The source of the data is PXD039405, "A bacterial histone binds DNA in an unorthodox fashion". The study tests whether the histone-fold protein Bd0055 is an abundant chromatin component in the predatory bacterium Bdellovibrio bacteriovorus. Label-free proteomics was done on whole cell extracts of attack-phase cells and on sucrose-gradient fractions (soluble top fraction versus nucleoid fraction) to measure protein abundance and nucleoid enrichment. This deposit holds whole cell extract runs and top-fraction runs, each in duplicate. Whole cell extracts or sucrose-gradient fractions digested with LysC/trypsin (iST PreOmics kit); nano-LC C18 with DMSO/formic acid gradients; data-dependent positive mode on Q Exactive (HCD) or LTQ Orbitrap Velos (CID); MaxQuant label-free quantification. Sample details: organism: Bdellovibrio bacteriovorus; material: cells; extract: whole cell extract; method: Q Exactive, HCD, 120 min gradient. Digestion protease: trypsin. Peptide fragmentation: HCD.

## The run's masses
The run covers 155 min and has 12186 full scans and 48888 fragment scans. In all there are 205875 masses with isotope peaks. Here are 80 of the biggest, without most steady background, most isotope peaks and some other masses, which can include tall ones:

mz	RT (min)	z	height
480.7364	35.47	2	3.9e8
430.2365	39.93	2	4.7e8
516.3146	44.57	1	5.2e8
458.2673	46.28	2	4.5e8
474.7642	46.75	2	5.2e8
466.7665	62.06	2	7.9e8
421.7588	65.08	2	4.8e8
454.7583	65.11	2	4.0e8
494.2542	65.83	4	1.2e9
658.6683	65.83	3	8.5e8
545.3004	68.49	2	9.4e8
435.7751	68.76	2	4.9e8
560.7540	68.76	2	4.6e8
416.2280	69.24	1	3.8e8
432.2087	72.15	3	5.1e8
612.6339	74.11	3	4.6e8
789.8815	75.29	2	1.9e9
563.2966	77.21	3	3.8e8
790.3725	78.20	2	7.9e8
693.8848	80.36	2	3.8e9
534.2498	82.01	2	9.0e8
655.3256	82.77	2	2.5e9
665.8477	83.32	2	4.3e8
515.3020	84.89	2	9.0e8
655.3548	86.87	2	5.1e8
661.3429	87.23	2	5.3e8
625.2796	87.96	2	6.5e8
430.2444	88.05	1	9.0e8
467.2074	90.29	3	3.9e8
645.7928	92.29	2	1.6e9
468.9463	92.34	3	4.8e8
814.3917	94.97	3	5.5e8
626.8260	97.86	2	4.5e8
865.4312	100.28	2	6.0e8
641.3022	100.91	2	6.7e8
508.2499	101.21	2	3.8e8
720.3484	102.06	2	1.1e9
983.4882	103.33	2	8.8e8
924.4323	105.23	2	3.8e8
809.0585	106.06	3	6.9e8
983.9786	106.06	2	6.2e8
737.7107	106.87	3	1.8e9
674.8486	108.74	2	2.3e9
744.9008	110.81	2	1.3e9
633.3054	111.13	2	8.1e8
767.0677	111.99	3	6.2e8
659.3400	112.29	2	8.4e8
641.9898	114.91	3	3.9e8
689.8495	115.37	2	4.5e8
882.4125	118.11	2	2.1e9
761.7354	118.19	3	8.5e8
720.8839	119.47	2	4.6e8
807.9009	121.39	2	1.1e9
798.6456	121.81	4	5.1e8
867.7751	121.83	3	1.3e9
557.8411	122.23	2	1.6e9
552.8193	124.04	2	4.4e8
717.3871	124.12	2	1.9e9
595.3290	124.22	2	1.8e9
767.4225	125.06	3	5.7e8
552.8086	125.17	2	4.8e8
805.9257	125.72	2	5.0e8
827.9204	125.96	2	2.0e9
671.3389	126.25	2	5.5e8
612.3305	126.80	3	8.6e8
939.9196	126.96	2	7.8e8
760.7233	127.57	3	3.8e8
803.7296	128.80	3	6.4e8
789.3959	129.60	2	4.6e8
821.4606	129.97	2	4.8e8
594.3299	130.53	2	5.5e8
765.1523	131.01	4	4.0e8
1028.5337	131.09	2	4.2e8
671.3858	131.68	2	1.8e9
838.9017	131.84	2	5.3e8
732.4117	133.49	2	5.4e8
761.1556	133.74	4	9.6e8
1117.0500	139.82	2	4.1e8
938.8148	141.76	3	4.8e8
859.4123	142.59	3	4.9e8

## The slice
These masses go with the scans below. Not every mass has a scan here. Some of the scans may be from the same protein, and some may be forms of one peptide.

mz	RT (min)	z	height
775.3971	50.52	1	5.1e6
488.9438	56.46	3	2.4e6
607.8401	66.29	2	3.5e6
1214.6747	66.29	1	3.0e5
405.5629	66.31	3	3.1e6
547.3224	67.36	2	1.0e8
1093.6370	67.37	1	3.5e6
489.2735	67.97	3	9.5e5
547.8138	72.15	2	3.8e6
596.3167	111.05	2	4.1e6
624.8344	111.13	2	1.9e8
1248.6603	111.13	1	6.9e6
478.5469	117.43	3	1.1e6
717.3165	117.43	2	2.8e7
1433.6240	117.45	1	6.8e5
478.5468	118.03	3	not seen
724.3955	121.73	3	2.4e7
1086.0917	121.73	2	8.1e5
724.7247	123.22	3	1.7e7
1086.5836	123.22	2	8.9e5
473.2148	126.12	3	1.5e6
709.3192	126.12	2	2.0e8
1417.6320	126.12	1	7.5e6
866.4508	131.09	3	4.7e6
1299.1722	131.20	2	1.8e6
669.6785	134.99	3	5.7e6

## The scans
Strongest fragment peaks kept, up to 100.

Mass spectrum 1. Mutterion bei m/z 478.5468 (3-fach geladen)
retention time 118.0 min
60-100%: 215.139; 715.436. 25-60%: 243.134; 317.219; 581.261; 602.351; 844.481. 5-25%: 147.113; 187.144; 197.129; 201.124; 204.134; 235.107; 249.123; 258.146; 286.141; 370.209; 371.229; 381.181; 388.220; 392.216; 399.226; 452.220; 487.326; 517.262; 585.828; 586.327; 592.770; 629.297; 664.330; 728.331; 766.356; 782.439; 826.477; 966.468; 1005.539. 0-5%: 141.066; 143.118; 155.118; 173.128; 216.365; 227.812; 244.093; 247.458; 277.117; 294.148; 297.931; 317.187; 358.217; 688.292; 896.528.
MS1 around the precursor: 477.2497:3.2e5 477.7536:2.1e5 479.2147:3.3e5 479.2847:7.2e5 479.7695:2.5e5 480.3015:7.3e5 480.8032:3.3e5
Hits:
- AGDFDSLFEASM[+15.9949]K, 0.90
Source protein: Small ribosomal subunit protein bS1 (rpsA, Q6MP05)
Explained peaks:
* 581.261 = y5
* 452.220 = y4
* 517.262 = y5-CH4SO
* 388.220 = y4-CH4SO
* 381.181 = y3
* 147.113 = y1
* 664.330 = y6-CH4SO
* 728.331 = y6
* 688.292 = b7-H2O
* 244.093 = b3
* 277.117 = y2-NH3
* 294.148 = y2
Apparently also in the isolation window: LELDGILGK, charge 2, m/z 479.28; its peaks: y2 204.134, b2 243.134, y3 317.219, y5 487.326, y6 602.351, y7 715.436, y8 844.481

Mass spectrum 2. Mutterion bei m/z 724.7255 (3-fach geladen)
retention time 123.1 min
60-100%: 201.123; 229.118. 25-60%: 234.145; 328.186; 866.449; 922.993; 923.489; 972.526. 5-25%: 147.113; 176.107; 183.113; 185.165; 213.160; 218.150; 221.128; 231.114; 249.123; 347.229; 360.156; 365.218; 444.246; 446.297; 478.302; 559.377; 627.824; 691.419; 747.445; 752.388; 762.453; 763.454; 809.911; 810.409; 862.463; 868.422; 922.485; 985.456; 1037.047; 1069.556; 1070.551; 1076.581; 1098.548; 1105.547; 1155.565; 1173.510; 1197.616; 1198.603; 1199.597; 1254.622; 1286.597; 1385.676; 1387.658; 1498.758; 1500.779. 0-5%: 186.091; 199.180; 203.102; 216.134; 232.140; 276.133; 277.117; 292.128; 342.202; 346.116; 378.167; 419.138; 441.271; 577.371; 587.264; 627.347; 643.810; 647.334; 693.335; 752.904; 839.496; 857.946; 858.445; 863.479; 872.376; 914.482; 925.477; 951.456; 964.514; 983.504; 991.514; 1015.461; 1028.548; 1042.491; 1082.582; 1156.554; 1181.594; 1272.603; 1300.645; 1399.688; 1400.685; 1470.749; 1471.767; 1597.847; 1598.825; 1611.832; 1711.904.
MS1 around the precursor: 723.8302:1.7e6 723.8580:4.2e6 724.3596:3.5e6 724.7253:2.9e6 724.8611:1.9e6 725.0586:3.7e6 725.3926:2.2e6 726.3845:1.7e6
Hits:
- VEVLIDRIENEN[+0.9840]GMIVLSK, 0.99
Source protein: Small ribosomal subunit protein bS1 (rpsA, Q6MP05)
Explained peaks:
* 229.118 = b2
* 201.123 = a2
* 923.489 = y16++ iso1
* 866.449 = y15++
* 972.526 = y17++
* 234.145 = y2
* 922.993 = y16++
* 328.186 = b3
* 347.229 = y3
* 446.297 = y4
* 147.113 = y1
* 810.409 = y14++ iso1
* 185.165 = VL-CO internal
* 809.911 = y14++
* 365.218 = y7-H2O++
* 747.445 = y7
* 213.160 = VL internal
* 1037.047 = y18++
* 862.463 = y8
* 559.377 = y5
* 752.388 = y13++
* 1105.547 = y10
* 216.134 = y2-H2O
* 441.271 = b4
* 342.202 = EVL internal
* 914.482 = y16-NH3++
* 647.334 = b11-NH3++
* 991.514 = y9

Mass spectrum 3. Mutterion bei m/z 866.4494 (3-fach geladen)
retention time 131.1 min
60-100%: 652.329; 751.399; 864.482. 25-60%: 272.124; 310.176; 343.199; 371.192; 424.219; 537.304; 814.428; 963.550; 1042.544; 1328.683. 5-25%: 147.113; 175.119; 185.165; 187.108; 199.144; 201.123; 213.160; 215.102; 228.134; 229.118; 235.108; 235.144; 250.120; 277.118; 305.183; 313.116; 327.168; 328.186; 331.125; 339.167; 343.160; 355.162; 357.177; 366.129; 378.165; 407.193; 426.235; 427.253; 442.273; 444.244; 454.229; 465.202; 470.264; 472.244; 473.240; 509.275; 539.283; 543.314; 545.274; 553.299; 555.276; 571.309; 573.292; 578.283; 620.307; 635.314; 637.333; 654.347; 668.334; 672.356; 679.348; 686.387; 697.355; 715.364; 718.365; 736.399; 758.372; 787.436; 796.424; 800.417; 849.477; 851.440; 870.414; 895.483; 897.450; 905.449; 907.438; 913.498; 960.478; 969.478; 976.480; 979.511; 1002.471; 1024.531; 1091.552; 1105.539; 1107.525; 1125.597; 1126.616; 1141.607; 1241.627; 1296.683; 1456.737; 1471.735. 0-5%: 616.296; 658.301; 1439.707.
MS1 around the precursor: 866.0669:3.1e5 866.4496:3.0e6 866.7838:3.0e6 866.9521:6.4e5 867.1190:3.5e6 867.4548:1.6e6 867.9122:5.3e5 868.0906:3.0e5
Hits:
- VGDVVTGSVVEVQSDYVLVDINYK, 0.99
Source protein: Small ribosomal subunit protein bS1 (rpsA, Q6MP05)
Explained peaks:
* 864.482 = y7
* 751.399 = y6
* 652.329 = y5
* 371.192 = b4
* 424.219 = y3
* 1042.544 = b11
* 963.550 = y8
* 272.124 = b3
* 537.304 = y4
* 343.199 = a4
* 1328.683 = y11
* 814.428 = b9
* 310.176 = y2
* 470.264 = b5
* 571.309 = b6
* 796.424 = b9-H2O
* 1241.627 = y10
* 228.134 = VQ internal
* 1024.531 = b11-H2O
* 201.123 = VT internal
* 1141.607 = b12
* 328.186 = VVE internal
* 913.498 = b10
* 229.118 = VE internal
* 1471.735 = b15
* 697.355 = b8-H2O
* 1126.616 = y9
* 715.364 = b8
* 147.113 = y1
* 407.193 = y3-NH3
* 331.125 = QSD internal
* 343.160 = DIN internal
* 185.165 = VL-CO internal
* 187.108 = SV internal
* 427.253 = VVEV internal
* 366.129 = SDY internal
* 339.167 = EVQ-H2O internal
* 213.160 = VL internal
* 895.483 = b10-H2O
* 313.116 = QSD-H2O internal
* 357.177 = EVQ internal
* 199.144 = VV internal
* 1456.737 = y12
* 553.299 = b6-H2O
* 378.165 = DYV internal
* 215.102 = DV internal
* 543.314 = a6
* 1439.707 = y12-NH3

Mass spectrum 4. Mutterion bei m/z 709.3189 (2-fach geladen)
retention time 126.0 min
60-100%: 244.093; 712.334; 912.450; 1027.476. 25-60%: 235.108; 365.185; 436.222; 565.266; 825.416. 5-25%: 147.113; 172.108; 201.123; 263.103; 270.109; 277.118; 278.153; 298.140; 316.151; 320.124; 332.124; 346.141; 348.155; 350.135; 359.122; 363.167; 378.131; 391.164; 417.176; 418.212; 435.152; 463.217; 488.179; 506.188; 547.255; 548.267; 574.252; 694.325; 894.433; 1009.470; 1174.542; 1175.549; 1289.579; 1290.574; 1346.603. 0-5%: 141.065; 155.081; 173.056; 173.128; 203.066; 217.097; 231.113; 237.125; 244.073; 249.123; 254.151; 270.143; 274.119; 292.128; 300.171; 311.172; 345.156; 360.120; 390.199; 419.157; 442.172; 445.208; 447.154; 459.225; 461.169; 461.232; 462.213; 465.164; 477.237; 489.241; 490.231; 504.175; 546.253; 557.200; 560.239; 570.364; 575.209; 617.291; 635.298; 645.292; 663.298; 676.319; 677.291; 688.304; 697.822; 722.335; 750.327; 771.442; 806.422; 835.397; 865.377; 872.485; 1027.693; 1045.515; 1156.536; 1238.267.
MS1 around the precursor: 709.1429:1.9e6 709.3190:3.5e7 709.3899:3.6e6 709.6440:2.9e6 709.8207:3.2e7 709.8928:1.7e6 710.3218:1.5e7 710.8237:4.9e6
Relative to scan 1, this peptide measures about 16.00 Da lighter. The peaks in common include that scan's b3 and y1. Shifted by that mass: that scan's y2 to 278.153, y3 to 365.185, y4 to 436.222, y5 to 565.266, y6 to 712.334.
Hits:
- AGDFDSLFEASMK, 0.99
Source protein: Small ribosomal subunit protein bS1 (rpsA, Q6MP05)
Explained peaks:
* 244.093 = b3
* 712.334 = y6
* 1027.476 = y9
* 912.450 = y8
* 235.108 = DF-CO internal
* 436.222 = y4
* 365.185 = y3
* 565.266 = y5
* 825.416 = y7
* 263.103 = DF internal
* 363.167 = a4
* 1175.549 = y10 iso1
* 1174.542 = y10
* 278.153 = y2
* 147.113 = y1
* 277.118 = FE internal
* 1009.470 = y9-H2O
* 348.155 = y3-NH3
* 506.188 = b5
* 350.135 = FDS internal
* 547.255 = y5-H2O
* 418.212 = y4-H2O
* 1290.574 = y11 iso1
* 435.152 = GDFD internal
* 378.131 = DFD internal
* 316.151 = DSL internal
* 332.124 = FDS-H2O internal
* 694.325 = y6-H2O
* 1289.579 = y11
* 488.179 = b5-H2O
* 391.164 = b4
* 1346.603 = y12
* 463.217 = FDSL internal
* 298.140 = DSL-H2O internal
* 201.123 = SL internal
* 894.433 = y8-H2O
* 320.124 = GDF internal
* 465.164 = DFDS internal
* 173.128 = SL-CO internal
* 173.056 = GD internal
* 203.066 = DS internal
* 249.123 = FE-CO internal
* 575.209 = b6-H2O
* 1156.536 = y10-H2O
* 477.237 = SLFE internal
* 645.292 = y11++
* 419.157 = EASM internal
* 390.199 = LFE internal

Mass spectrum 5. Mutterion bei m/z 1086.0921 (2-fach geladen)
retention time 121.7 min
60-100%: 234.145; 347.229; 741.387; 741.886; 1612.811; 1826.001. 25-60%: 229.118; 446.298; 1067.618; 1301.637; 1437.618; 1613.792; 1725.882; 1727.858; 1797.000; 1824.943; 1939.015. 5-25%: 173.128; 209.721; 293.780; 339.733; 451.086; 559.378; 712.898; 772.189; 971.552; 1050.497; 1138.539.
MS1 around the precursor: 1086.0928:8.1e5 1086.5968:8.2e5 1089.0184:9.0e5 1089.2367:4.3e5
Compared with scan 2, this peptide measures about 0.99 Da lighter. The peaks in common include scan 2's b2, y2, y3, y4 and y5.
Hits:
- VEVLIDRIENENGMIVLSK, 0.90
Source protein: Small ribosomal subunit protein bS1 (rpsA, Q6MP05)
Explained peaks:
* 741.886 = b13++ iso1
* 234.145 = y2
* 1612.811 = b14
* 741.387 = b13++
* 347.229 = y3
* 1826.001 = y16-H2O
* 1824.943 = b16
* 446.298 = y4
* 1725.882 = b15
* 1067.618 = b9
* 229.118 = b2
* 559.378 = y5

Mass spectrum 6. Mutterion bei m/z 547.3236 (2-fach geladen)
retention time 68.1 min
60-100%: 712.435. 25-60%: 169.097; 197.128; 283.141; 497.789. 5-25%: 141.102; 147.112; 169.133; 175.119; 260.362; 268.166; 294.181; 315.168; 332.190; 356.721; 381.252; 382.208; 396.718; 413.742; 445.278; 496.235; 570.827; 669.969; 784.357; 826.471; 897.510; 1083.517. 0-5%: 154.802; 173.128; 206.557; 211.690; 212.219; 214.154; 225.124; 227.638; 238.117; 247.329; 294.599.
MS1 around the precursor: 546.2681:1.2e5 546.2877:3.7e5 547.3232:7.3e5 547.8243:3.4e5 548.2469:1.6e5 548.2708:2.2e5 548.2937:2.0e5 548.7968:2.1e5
Hits:
- VPANPGILNAK, 0.99
Source protein: Small ribosomal subunit protein bS1 (rpsA, Q6MP05)
Explained peaks:
* 712.435 = y7
* 283.141 = PAN internal
* 169.097 = PA internal
* 497.789 = y10++
* 197.128 = b2
* 141.102 = PA-CO internal
* 897.510 = y9
* 169.133 = a2
* 826.471 = y8
* 268.166 = b3
* 147.112 = y1
* 382.208 = b4
* 356.721 = y7++
* 413.742 = y8++
* 445.278 = y4
* 381.252 = PGIL internal
* 332.190 = y3
* 315.168 = y3-NH3

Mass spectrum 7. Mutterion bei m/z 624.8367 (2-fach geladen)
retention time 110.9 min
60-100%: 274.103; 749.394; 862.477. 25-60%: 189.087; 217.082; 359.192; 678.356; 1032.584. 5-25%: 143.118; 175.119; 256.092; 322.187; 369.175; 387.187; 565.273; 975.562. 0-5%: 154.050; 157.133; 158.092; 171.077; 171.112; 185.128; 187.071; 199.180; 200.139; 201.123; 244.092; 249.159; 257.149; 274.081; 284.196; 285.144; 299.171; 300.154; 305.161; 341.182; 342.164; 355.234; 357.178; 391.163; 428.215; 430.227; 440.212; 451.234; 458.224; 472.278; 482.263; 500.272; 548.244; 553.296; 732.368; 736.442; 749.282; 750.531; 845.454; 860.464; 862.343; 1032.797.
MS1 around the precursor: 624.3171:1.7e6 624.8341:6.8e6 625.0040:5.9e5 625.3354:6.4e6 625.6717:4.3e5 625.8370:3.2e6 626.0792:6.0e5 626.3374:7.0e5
Hits:
- SEGLIAINEFR, 0.90
Source protein: Small ribosomal subunit protein bS1 (rpsA, Q6MP05)
Explained peaks:
* 749.394 = y6
* 862.477 = y7
* 274.103 = b3
* 217.082 = b2
* 1032.584 = y9
* 678.356 = y5
* 359.192 = a4
* 189.087 = a2
* 387.187 = b4
* 565.273 = y4
* 322.187 = y2
* 175.119 = y1
* 143.118 = GL-CO internal
* 975.562 = y8
* 369.175 = b4-H2O
* 256.092 = b3-H2O
* 284.196 = GLI internal
* 548.244 = y4-NH3
* 305.161 = y2-NH3
* 472.278 = a5
* 171.112 = GL internal
* 732.368 = y6-NH3
* 185.128 = IA internal
* 187.071 = EG internal
* 451.234 = y3
* 244.092 = NE internal
* 428.215 = AINE internal
* 355.234 = GLIA internal
* 845.454 = y7-NH3
* 357.178 = INE internal
* 391.163 = NEF internal
* 158.092 = y1-NH3
* 157.133 = IA-CO internal
* 500.272 = b5
* 482.263 = b5-H2O
* 300.154 = EGL internal
* 299.171 = AIN internal
* 553.296 = b6-H2O

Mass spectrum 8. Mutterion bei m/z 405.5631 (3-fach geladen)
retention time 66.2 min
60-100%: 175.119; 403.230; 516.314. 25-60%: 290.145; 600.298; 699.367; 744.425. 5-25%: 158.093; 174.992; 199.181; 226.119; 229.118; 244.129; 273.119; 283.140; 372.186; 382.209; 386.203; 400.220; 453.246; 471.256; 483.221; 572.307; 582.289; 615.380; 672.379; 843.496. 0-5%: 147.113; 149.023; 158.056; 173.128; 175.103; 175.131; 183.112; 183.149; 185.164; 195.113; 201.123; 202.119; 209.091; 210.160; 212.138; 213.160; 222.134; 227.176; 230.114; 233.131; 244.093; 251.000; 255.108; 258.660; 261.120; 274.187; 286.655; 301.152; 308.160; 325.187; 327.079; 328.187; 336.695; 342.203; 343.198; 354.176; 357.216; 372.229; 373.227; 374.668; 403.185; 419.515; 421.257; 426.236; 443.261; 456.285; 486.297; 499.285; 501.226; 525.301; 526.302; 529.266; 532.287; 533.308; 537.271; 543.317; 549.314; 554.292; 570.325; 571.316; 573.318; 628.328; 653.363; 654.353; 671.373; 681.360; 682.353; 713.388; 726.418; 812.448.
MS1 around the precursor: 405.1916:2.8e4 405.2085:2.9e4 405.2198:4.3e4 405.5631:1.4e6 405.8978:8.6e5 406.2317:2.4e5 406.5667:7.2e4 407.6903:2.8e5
Hits:
- AGDKVEVLIDR, 0.99
Source protein: Small ribosomal subunit protein bS1 (rpsA, Q6MP05)
Explained peaks:
* 403.230 = y3
* 516.314 = y4
* 175.119 = y1
* 600.298 = b6
* 290.145 = y2
* 699.367 = b7
* 744.425 = y6
* 453.246 = b5-H2O
* 843.496 = y7
* 615.380 = y5
* 273.119 = y2-NH3
* 471.256 = b5
* 229.118 = VE internal
* 199.181 = LI-CO internal
* 400.220 = GDKV internal
* 244.129 = DK internal
* 158.093 = y1-NH3
* 572.307 = a6
* 372.186 = b4
* 582.289 = b6-H2O
* 386.203 = y3-NH3
* 328.187 = VEV internal
* 671.373 = a7
* 354.176 = b4-H2O
* 681.360 = b7-H2O
* 726.418 = y6-H2O
* 301.152 = GDK internal
* 443.261 = a5
* 244.093 = b3
* 201.123 = VE-CO internal
* 812.448 = b8
* 343.198 = DKV internal
* 185.164 = VL-CO internal
* 486.297 = y8++
* 499.285 = y4-NH3
* 258.660 = y4++
* 213.160 = VL internal
* 227.176 = LI internal
* 342.203 = EVL internal
* 202.119 = y3++

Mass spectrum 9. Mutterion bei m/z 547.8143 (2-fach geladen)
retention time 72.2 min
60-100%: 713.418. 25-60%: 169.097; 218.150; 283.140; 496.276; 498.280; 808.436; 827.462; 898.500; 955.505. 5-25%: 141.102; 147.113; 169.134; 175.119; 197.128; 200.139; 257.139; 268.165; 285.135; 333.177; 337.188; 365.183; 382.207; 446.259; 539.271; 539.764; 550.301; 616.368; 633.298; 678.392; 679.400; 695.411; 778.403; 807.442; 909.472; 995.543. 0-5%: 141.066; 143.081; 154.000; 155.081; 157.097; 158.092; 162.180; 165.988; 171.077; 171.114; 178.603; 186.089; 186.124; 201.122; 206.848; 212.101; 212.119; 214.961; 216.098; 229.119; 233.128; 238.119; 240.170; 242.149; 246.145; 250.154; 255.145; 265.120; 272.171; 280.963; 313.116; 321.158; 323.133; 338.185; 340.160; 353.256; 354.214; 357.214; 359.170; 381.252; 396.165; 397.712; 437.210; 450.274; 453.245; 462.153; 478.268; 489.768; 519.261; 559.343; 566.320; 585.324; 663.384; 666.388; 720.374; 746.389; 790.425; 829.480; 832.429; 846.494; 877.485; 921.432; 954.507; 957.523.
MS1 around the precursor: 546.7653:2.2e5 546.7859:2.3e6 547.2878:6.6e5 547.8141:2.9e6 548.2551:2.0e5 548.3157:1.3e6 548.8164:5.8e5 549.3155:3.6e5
Against scan 6, this peptide measures about 0.98 Da heavier. Shared peaks include that scan's b2, b3, b4 and y1. Moved by the same mass, divided by the ion's charge: that scan's y3 to 333.177, y4 to 446.259, y7 to 713.418, y7++ to 357.214, y8 to 827.462.
Hits:
- VPANPGILN[+0.9840]AK, 0.99
Source protein: Small ribosomal subunit protein bS1 (rpsA, Q6MP05)
Explained peaks:
* 713.418 = y7
* 218.150 = y2
* 283.140 = PAN internal
* 498.280 = y10++
* 898.500 = y9
* 169.097 = PA internal
* 496.276 = PGILN[+0.9840] internal
* 827.462 = y8
* 141.102 = PA-CO internal
* 197.128 = b2
* 147.113 = y1
* 268.165 = b3
* 616.368 = y6
* 382.207 = b4
* 169.134 = a2
* 446.259 = y4
* 995.543 = y10
* 333.177 = y3
* 550.301 = PANPGI internal
* 200.139 = y2-H2O
* 365.183 = b4-NH3
* 877.485 = b9
* 250.154 = b3-H2O
* 155.081 = PG internal
* 357.214 = y7++
* 354.214 = a4
* 519.261 = b6-NH3
* 229.119 = LN[+0.9840] internal
* 489.768 = y10-NH3++
* 340.160 = ANPG internal
* 212.101 = NP internal
* 381.252 = PGIL internal
* 240.170 = a3
* 186.089 = AN internal
* 201.122 = y2-NH3
* 559.343 = y5
* 171.114 = GI internal
* 158.092 = AN-CO internal

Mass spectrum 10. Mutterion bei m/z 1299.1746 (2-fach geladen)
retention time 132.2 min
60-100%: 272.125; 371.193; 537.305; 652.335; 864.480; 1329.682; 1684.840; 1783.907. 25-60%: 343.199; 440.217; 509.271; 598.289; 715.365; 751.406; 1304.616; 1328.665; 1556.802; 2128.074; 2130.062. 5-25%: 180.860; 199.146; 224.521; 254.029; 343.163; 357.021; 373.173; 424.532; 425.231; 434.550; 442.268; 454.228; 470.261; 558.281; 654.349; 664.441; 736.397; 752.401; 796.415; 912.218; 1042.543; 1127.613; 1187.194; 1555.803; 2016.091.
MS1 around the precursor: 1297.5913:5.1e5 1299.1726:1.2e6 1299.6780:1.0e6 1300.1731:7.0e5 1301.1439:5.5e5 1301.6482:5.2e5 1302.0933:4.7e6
The same neutral mass as scan 3, in a different charge state. Shared peaks include scan 3's b5, b8, b11, y4, y5, y6, y7 and y11.
Hits:
- VGDVVTGSVVEVQSDYVLVDINYK, 0.99
Source protein: Small ribosomal subunit protein bS1 (rpsA, Q6MP05)
Explained peaks:
* 371.193 = b4
* 652.335 = y5
* 272.125 = b3
* 1783.907 = y15
* 864.480 = y7
* 537.305 = y4
* 1684.840 = y14
* 343.199 = a4
* 1328.665 = y11
* 751.406 = y6
* 1556.802 = y13 iso1
* 2128.074 = y19
* 715.365 = b8
* 1555.803 = y13
* 796.415 = b9-H2O
* 442.268 = a5
* 470.261 = b5
* 343.163 = DIN internal
* 1042.543 = b11
* 199.146 = VV internal

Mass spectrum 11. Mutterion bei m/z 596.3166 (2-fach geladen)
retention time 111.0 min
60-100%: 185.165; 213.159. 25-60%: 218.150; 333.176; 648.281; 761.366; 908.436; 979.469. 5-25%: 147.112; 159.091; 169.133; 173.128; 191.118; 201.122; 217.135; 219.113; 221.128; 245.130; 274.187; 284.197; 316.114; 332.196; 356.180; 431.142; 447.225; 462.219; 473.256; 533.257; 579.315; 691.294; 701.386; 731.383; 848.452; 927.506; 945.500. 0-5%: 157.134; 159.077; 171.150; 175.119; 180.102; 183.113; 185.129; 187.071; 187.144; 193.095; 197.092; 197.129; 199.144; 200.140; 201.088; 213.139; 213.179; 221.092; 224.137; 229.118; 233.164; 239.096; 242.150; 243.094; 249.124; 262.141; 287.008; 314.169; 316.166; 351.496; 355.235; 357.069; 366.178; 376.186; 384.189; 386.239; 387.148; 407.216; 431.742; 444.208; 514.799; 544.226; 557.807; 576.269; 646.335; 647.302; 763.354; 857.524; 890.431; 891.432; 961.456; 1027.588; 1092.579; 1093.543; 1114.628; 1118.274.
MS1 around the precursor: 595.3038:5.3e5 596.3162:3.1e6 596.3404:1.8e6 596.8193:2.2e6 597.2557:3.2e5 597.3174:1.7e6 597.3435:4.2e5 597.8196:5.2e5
Hits:
- VLAFLDAEDAK, 0.99
Source protein: Small ribosomal subunit protein bS1 (rpsA, Q6MP05)
Explained peaks:
* 185.165 = a2
* 213.159 = b2
* 979.469 = y9
* 218.150 = y2
* 761.366 = y7
* 648.281 = y6
* 908.436 = y8
* 333.176 = y3
* 533.257 = y5
* 284.197 = b3
* 191.118 = AF-CO internal
* 219.113 = AF internal
* 147.112 = y1
* 462.219 = y4
* 316.114 = DAE internal
* 201.122 = y2-NH3
* 447.225 = AFLD internal
* 431.142 = DAED internal
* 332.196 = LAF internal
* 200.140 = y2-H2O
* 376.186 = FLD internal
* 891.432 = y8-H2O iso1
* 185.129 = LA internal
* 890.431 = y8-H2O
* 961.456 = y9-H2O
* 444.208 = y4-H2O
* 159.077 = DA-CO internal
* 387.148 = AEDA internal
* 187.071 = DA internal
* 229.118 = LD internal
* 157.134 = LA-CO internal
* 201.088 = AE internal

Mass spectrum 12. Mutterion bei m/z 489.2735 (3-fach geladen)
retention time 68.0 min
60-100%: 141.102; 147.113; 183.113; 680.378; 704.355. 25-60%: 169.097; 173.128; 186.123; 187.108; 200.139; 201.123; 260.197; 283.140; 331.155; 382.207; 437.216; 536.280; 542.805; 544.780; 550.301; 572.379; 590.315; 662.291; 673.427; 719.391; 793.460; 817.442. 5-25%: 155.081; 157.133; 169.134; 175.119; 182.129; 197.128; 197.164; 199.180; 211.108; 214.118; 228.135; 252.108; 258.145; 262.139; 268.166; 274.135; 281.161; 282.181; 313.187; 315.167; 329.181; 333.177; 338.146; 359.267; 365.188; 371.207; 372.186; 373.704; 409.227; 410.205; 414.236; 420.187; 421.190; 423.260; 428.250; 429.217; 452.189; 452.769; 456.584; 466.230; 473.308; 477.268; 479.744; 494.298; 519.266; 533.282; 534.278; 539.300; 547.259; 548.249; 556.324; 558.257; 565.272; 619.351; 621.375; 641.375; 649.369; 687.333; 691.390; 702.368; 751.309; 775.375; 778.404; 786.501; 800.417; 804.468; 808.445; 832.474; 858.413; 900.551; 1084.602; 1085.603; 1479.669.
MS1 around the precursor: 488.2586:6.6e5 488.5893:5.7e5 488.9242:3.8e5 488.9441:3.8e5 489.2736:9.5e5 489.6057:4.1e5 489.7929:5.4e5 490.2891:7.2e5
Against scan 6, this peptide measures about 372.17 Da heavier. Recurring here: that scan's b2, b3, b4 and y1. Shifted by that mass, divided by the ion's charge: that scan's y3 to 704.355 (y6 here), y4 to 817.442 (y7 here), y7 to 1084.602 (y10 here), y7++ to 542.805 (y10++ here).
Hits:
- VPANPGILNAK[+58.0055]ADK, 0.75
Source protein: Small ribosomal subunit protein bS1 (rpsA, Q6MP05), if the peptide is right
Explained peaks:
* 147.113 = y1
* 704.355 = y6
* 283.140 = PAN internal
* 817.442 = y7
* 536.280 = b6
* 382.207 = b4
* 542.805 = y10++
* 437.216 = PANPG internal
* 550.301 = PANPGI internal
* 590.315 = y5
* 649.369 = b7
* 315.167 = y3-H2O
* 687.333 = y6-NH3
* 621.375 = a7
* 268.166 = b3
* 333.177 = y3
* 262.139 = y2
* 365.188 = b4-NH3
* 197.128 = b2
* 169.134 = a2
* 409.227 = y7++
* 1084.602 = y10
* 372.186 = NAK[+58.0055] internal
* 800.417 = y7-NH3
* 329.181 = AK[+58.0055]A internal

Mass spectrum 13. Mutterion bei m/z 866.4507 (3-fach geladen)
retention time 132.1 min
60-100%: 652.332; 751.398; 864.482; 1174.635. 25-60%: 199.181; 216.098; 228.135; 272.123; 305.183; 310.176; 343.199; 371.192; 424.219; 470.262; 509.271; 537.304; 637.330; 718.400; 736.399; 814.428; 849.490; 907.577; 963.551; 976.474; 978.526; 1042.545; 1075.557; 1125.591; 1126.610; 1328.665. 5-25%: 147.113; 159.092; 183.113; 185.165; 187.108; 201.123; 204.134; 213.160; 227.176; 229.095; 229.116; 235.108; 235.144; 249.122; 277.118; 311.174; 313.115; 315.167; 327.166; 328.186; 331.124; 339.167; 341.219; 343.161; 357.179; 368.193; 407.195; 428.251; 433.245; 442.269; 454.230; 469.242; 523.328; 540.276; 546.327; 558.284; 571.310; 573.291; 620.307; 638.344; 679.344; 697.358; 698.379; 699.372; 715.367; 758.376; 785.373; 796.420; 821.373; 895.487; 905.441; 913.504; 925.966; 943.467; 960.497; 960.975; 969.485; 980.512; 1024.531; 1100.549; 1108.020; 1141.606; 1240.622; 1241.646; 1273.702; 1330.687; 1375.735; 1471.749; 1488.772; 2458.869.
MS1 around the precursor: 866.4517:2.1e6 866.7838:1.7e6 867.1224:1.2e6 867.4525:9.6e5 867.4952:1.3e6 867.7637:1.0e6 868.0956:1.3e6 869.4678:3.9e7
Same precursor as scan 3. Shared peaks include that scan's y4, y5, y6, y7, y8, y9, y10 and y11.
Hits:
- VGDVVTGSVVEVQSDYVLVDINYK, 0.99
Source protein: Small ribosomal subunit protein bS1 (rpsA, Q6MP05)
Explained peaks:
* 864.482 = y7
* 751.398 = y6
* 652.332 = y5
* 272.123 = b3
* 1042.545 = b11
* 963.551 = y8
* 310.176 = y2
* 537.304 = y4
* 371.192 = b4
* 343.199 = a4
* 228.135 = VQ internal
* 1328.665 = y11
* 470.262 = b5
* 424.219 = y3
* 216.098 = QS internal
* 814.428 = b9
* 1126.610 = y9
* 1241.646 = y10
* 1240.622 = y23-H2O++
* 796.420 = b9-H2O
* 201.123 = VT internal
* 315.167 = VQS internal
* 147.113 = y1
* 328.186 = VVE internal
* 1024.531 = b11-H2O
* 343.161 = DIN internal
* 229.116 = VE internal
* 571.310 = b6
* 715.367 = b8
* 913.504 = b10
* 185.165 = VL-CO internal
* 1141.606 = b12
* 442.269 = a5
* 213.160 = VL internal
* 1471.749 = b15
* 187.108 = SV internal
* 313.115 = QSD-H2O internal
* 339.167 = EVQ-H2O internal
* 697.358 = b8-H2O
* 895.487 = b10-H2O
* 183.113 = VT-H2O internal
* 407.195 = y3-NH3
* 331.124 = QSD internal
* 357.179 = EVQ internal

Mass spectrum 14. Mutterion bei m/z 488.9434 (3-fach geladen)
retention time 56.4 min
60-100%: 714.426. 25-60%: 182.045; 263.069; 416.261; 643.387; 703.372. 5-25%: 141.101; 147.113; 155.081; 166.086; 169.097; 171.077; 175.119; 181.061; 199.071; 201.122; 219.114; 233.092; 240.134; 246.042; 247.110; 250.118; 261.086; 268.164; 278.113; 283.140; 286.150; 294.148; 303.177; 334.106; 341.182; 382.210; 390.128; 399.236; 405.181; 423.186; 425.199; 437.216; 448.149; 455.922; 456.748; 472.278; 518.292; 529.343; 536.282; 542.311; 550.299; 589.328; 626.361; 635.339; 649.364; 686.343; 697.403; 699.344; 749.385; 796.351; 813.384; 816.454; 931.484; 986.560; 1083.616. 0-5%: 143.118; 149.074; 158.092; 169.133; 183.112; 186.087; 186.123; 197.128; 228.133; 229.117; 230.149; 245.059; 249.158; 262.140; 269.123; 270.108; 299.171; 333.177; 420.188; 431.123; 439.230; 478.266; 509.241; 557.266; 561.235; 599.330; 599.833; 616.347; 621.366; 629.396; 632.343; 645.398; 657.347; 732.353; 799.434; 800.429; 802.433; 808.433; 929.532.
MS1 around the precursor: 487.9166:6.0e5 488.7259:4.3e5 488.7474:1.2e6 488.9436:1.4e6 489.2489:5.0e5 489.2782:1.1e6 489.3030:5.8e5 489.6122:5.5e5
Against scan 6, the neutral mass is about 371.18 Da heavier. The peaks in common include scan 6's b2, b3, b4 and y1. Shifted by that mass, divided by the ion's charge: that scan's y3 to 703.372 (y6 here), y4 to 816.454 (y7 here), y7 to 1083.616 (y10 here), y7++ to 542.311 (y10++ here), y8++ to 599.330 (y11++ here).
Hits:
- VPANPGILNAK[+57.0215]ADK, 0.90
Source protein: Small ribosomal subunit protein bS1 (rpsA, Q6MP05)
Explained peaks:
* 703.372 = y6
* 542.311 = y10++
* 283.140 = PAN internal
* 816.454 = y7
* 536.282 = b6
* 589.328 = y5
* 382.210 = b4
* 437.216 = PANPG internal
* 147.113 = y1
* 550.299 = PANPGI internal
* 1083.616 = y10
* 455.922 = y13+++
* 986.560 = y9
* 649.364 = b7
* 518.292 = y4
* 686.343 = y6-NH3
* 268.164 = b3
* 299.171 = LNA internal
* 169.133 = a2
* 333.177 = y3
* 269.123 = NPG internal
* 621.366 = a7
* 197.128 = b2
* 262.140 = y2
* 799.434 = y7-NH3
* 632.343 = b7-NH3
* 929.532 = y8
* 599.330 = y11++

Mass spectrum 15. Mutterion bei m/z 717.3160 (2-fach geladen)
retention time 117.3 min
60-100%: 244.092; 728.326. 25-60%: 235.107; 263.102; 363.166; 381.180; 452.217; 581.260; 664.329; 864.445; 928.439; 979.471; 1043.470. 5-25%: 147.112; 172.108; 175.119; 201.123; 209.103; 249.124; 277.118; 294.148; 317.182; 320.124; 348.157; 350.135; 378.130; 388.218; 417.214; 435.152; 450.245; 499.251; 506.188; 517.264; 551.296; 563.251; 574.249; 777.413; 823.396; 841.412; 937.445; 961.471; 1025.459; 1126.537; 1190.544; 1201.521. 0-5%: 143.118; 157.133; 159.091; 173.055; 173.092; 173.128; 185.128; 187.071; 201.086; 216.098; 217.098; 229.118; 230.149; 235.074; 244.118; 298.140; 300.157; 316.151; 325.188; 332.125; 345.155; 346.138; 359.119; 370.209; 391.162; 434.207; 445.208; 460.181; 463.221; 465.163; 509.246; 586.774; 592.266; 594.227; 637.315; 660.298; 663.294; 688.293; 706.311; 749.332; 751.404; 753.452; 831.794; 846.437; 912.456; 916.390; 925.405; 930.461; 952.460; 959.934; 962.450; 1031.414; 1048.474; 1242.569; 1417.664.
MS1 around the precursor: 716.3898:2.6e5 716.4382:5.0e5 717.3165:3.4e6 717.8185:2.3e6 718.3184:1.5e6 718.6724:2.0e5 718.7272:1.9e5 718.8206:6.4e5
Same neutral mass as scan 1, at another charge. Shared peaks include scan 1's b3, y1, y2, y3, y4, y5 and y6.
Hits:
- AGDFDSLFEASM[+15.9949]K, 0.99
Source protein: Small ribosomal subunit protein bS1 (rpsA, Q6MP05)
Explained peaks:
* 244.092 = b3
* 728.326 = y6
* 664.329 = y6-CH4SO
* 864.445 = y8-CH4SO
* 979.471 = y9-CH4SO
* 1043.470 = y9
* 452.217 = y4
* 381.180 = y3
* 928.439 = y8
* 581.260 = y5
* 263.102 = DF internal
* 363.166 = y3-H2O
* 235.107 = DF-CO internal
* 777.413 = y7-CH4SO
* 388.218 = y4-CH4SO
* 294.148 = y2
* 277.118 = y2-NH3
* 841.412 = y7
* 517.264 = y5-CH4SO
* 317.182 = y3-CH4SO
* 506.188 = b5
* 378.130 = DFD internal
* 201.123 = SL internal
* 1126.537 = y10-CH4SO
* 147.112 = y1
* 1190.544 = y10
* 435.152 = GDFD internal
* 563.251 = y5-H2O
* 1025.459 = y9-H2O
* 350.135 = FDS internal
* 348.157 = FEA internal
* 823.396 = y7-H2O
* 320.124 = GDF internal
* 298.140 = DSL-H2O internal
* 434.207 = y4-H2O
* 391.162 = b4
* 235.074 = SM[+15.9949] internal
* 230.149 = y2-CH4SO
* 173.055 = GD internal
* 316.151 = DSL internal
* 216.098 = a3
* 173.128 = SL-CO internal
* 688.293 = b7-H2O
* 586.774 = y10-H2O++
* 463.221 = FDSL internal
* 173.092 = EA-CO internal
* 332.125 = FDS-H2O internal
* 201.086 = EA internal
* 465.163 = DFDS internal

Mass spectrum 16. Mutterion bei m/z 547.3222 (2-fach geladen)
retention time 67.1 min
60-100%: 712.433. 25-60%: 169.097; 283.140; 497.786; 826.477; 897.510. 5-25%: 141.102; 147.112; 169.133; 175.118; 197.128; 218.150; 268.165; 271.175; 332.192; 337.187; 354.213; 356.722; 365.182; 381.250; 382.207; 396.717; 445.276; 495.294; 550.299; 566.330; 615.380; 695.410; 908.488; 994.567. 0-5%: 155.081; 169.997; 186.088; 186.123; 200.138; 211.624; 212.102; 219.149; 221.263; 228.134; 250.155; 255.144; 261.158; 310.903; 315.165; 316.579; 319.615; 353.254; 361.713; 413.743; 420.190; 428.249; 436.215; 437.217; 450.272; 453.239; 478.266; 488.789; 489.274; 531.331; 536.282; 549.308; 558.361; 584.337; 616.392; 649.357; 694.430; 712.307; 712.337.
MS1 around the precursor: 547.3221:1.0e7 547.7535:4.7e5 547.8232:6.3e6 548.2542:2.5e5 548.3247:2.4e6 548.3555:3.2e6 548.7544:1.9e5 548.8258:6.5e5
The same precursor as scan 6. The peaks in common include that scan's y3, y4, y7, y7++, y8, y8++, y9 and y10++.
Hits:
- VPANPGILNAK, 0.99
Source protein: Small ribosomal subunit protein bS1 (rpsA, Q6MP05)
Explained peaks:
* 712.433 = y7
* 283.140 = PAN internal
* 169.097 = PA internal
* 826.477 = y8
* 497.786 = y10++
* 897.510 = y9
* 445.276 = y4
* 141.102 = PA-CO internal
* 197.128 = b2
* 169.133 = a2
* 332.192 = y3
* 268.165 = b3
* 615.380 = y6
* 382.207 = b4
* 994.567 = y10
* 356.722 = y7++
* 566.330 = PGILNA internal
* 218.150 = y2
* 495.294 = PGILN internal
* 695.410 = y7-NH3
* 147.112 = y1
* 550.299 = PANPGI internal
* 365.182 = b4-NH3
* 381.250 = PGIL internal
* 354.213 = a4
* 155.081 = PG internal
* 315.165 = y3-NH3
* 250.155 = b3-H2O
* 413.743 = y8++
* 489.274 = y10-NH3++
* 228.134 = LN internal
* 558.361 = y5
* 536.282 = b6
* 186.088 = AN internal
* 428.249 = y4-NH3
* 200.138 = y2-H2O
* 212.102 = NP internal

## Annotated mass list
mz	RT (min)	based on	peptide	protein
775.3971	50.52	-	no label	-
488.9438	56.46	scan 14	VPANPGILNAK[+57.0215]ADK	rpsA
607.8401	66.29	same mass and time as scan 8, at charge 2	AGDKVEVLIDR	rpsA
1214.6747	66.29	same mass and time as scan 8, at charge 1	AGDKVEVLIDR	rpsA
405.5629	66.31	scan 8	AGDKVEVLIDR	rpsA
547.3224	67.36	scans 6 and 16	VPANPGILNAK	rpsA
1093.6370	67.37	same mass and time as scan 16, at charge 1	VPANPGILNAK	rpsA
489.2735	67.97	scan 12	VPANPGILNAK[+58.0055]ADK (uncertain)	rpsA, if the peptide is right
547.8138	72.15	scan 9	VPANPGILN[+0.9840]AK	rpsA
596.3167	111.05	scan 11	VLAFLDAEDAK	rpsA
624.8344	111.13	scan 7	SEGLIAINEFR	rpsA
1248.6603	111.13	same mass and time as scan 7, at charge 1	SEGLIAINEFR	rpsA
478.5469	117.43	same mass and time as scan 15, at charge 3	AGDFDSLFEASM[+15.9949]K	rpsA
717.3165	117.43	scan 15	AGDFDSLFEASM[+15.9949]K	rpsA
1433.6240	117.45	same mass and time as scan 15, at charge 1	AGDFDSLFEASM[+15.9949]K	rpsA
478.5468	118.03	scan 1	AGDFDSLFEASM[+15.9949]K	rpsA
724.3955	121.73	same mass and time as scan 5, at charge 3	VEVLIDRIENENGMIVLSK	rpsA
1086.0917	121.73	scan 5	VEVLIDRIENENGMIVLSK	rpsA
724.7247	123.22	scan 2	VEVLIDRIENEN[+0.9840]GMIVLSK	rpsA
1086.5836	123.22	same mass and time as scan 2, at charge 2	VEVLIDRIENEN[+0.9840]GMIVLSK	rpsA
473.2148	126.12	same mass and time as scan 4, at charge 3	AGDFDSLFEASMK	rpsA
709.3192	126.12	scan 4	AGDFDSLFEASMK	rpsA
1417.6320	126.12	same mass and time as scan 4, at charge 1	AGDFDSLFEASMK	rpsA
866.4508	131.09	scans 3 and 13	VGDVVTGSVVEVQSDYVLVDINYK	rpsA
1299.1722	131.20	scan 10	VGDVVTGSVVEVQSDYVLVDINYK	rpsA
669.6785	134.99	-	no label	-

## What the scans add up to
- Scans 1, 2, 3, 4, 5, 6, 7, 8, 9, 10, 11, 13, 14, 15 and 16: 8 peptides of Small ribosomal subunit protein bS1 (rpsA, Q6MP05). These scans cover residues 11-48, 54-88 and 98-120 of its 595 residues. Scan 12 may belong here too.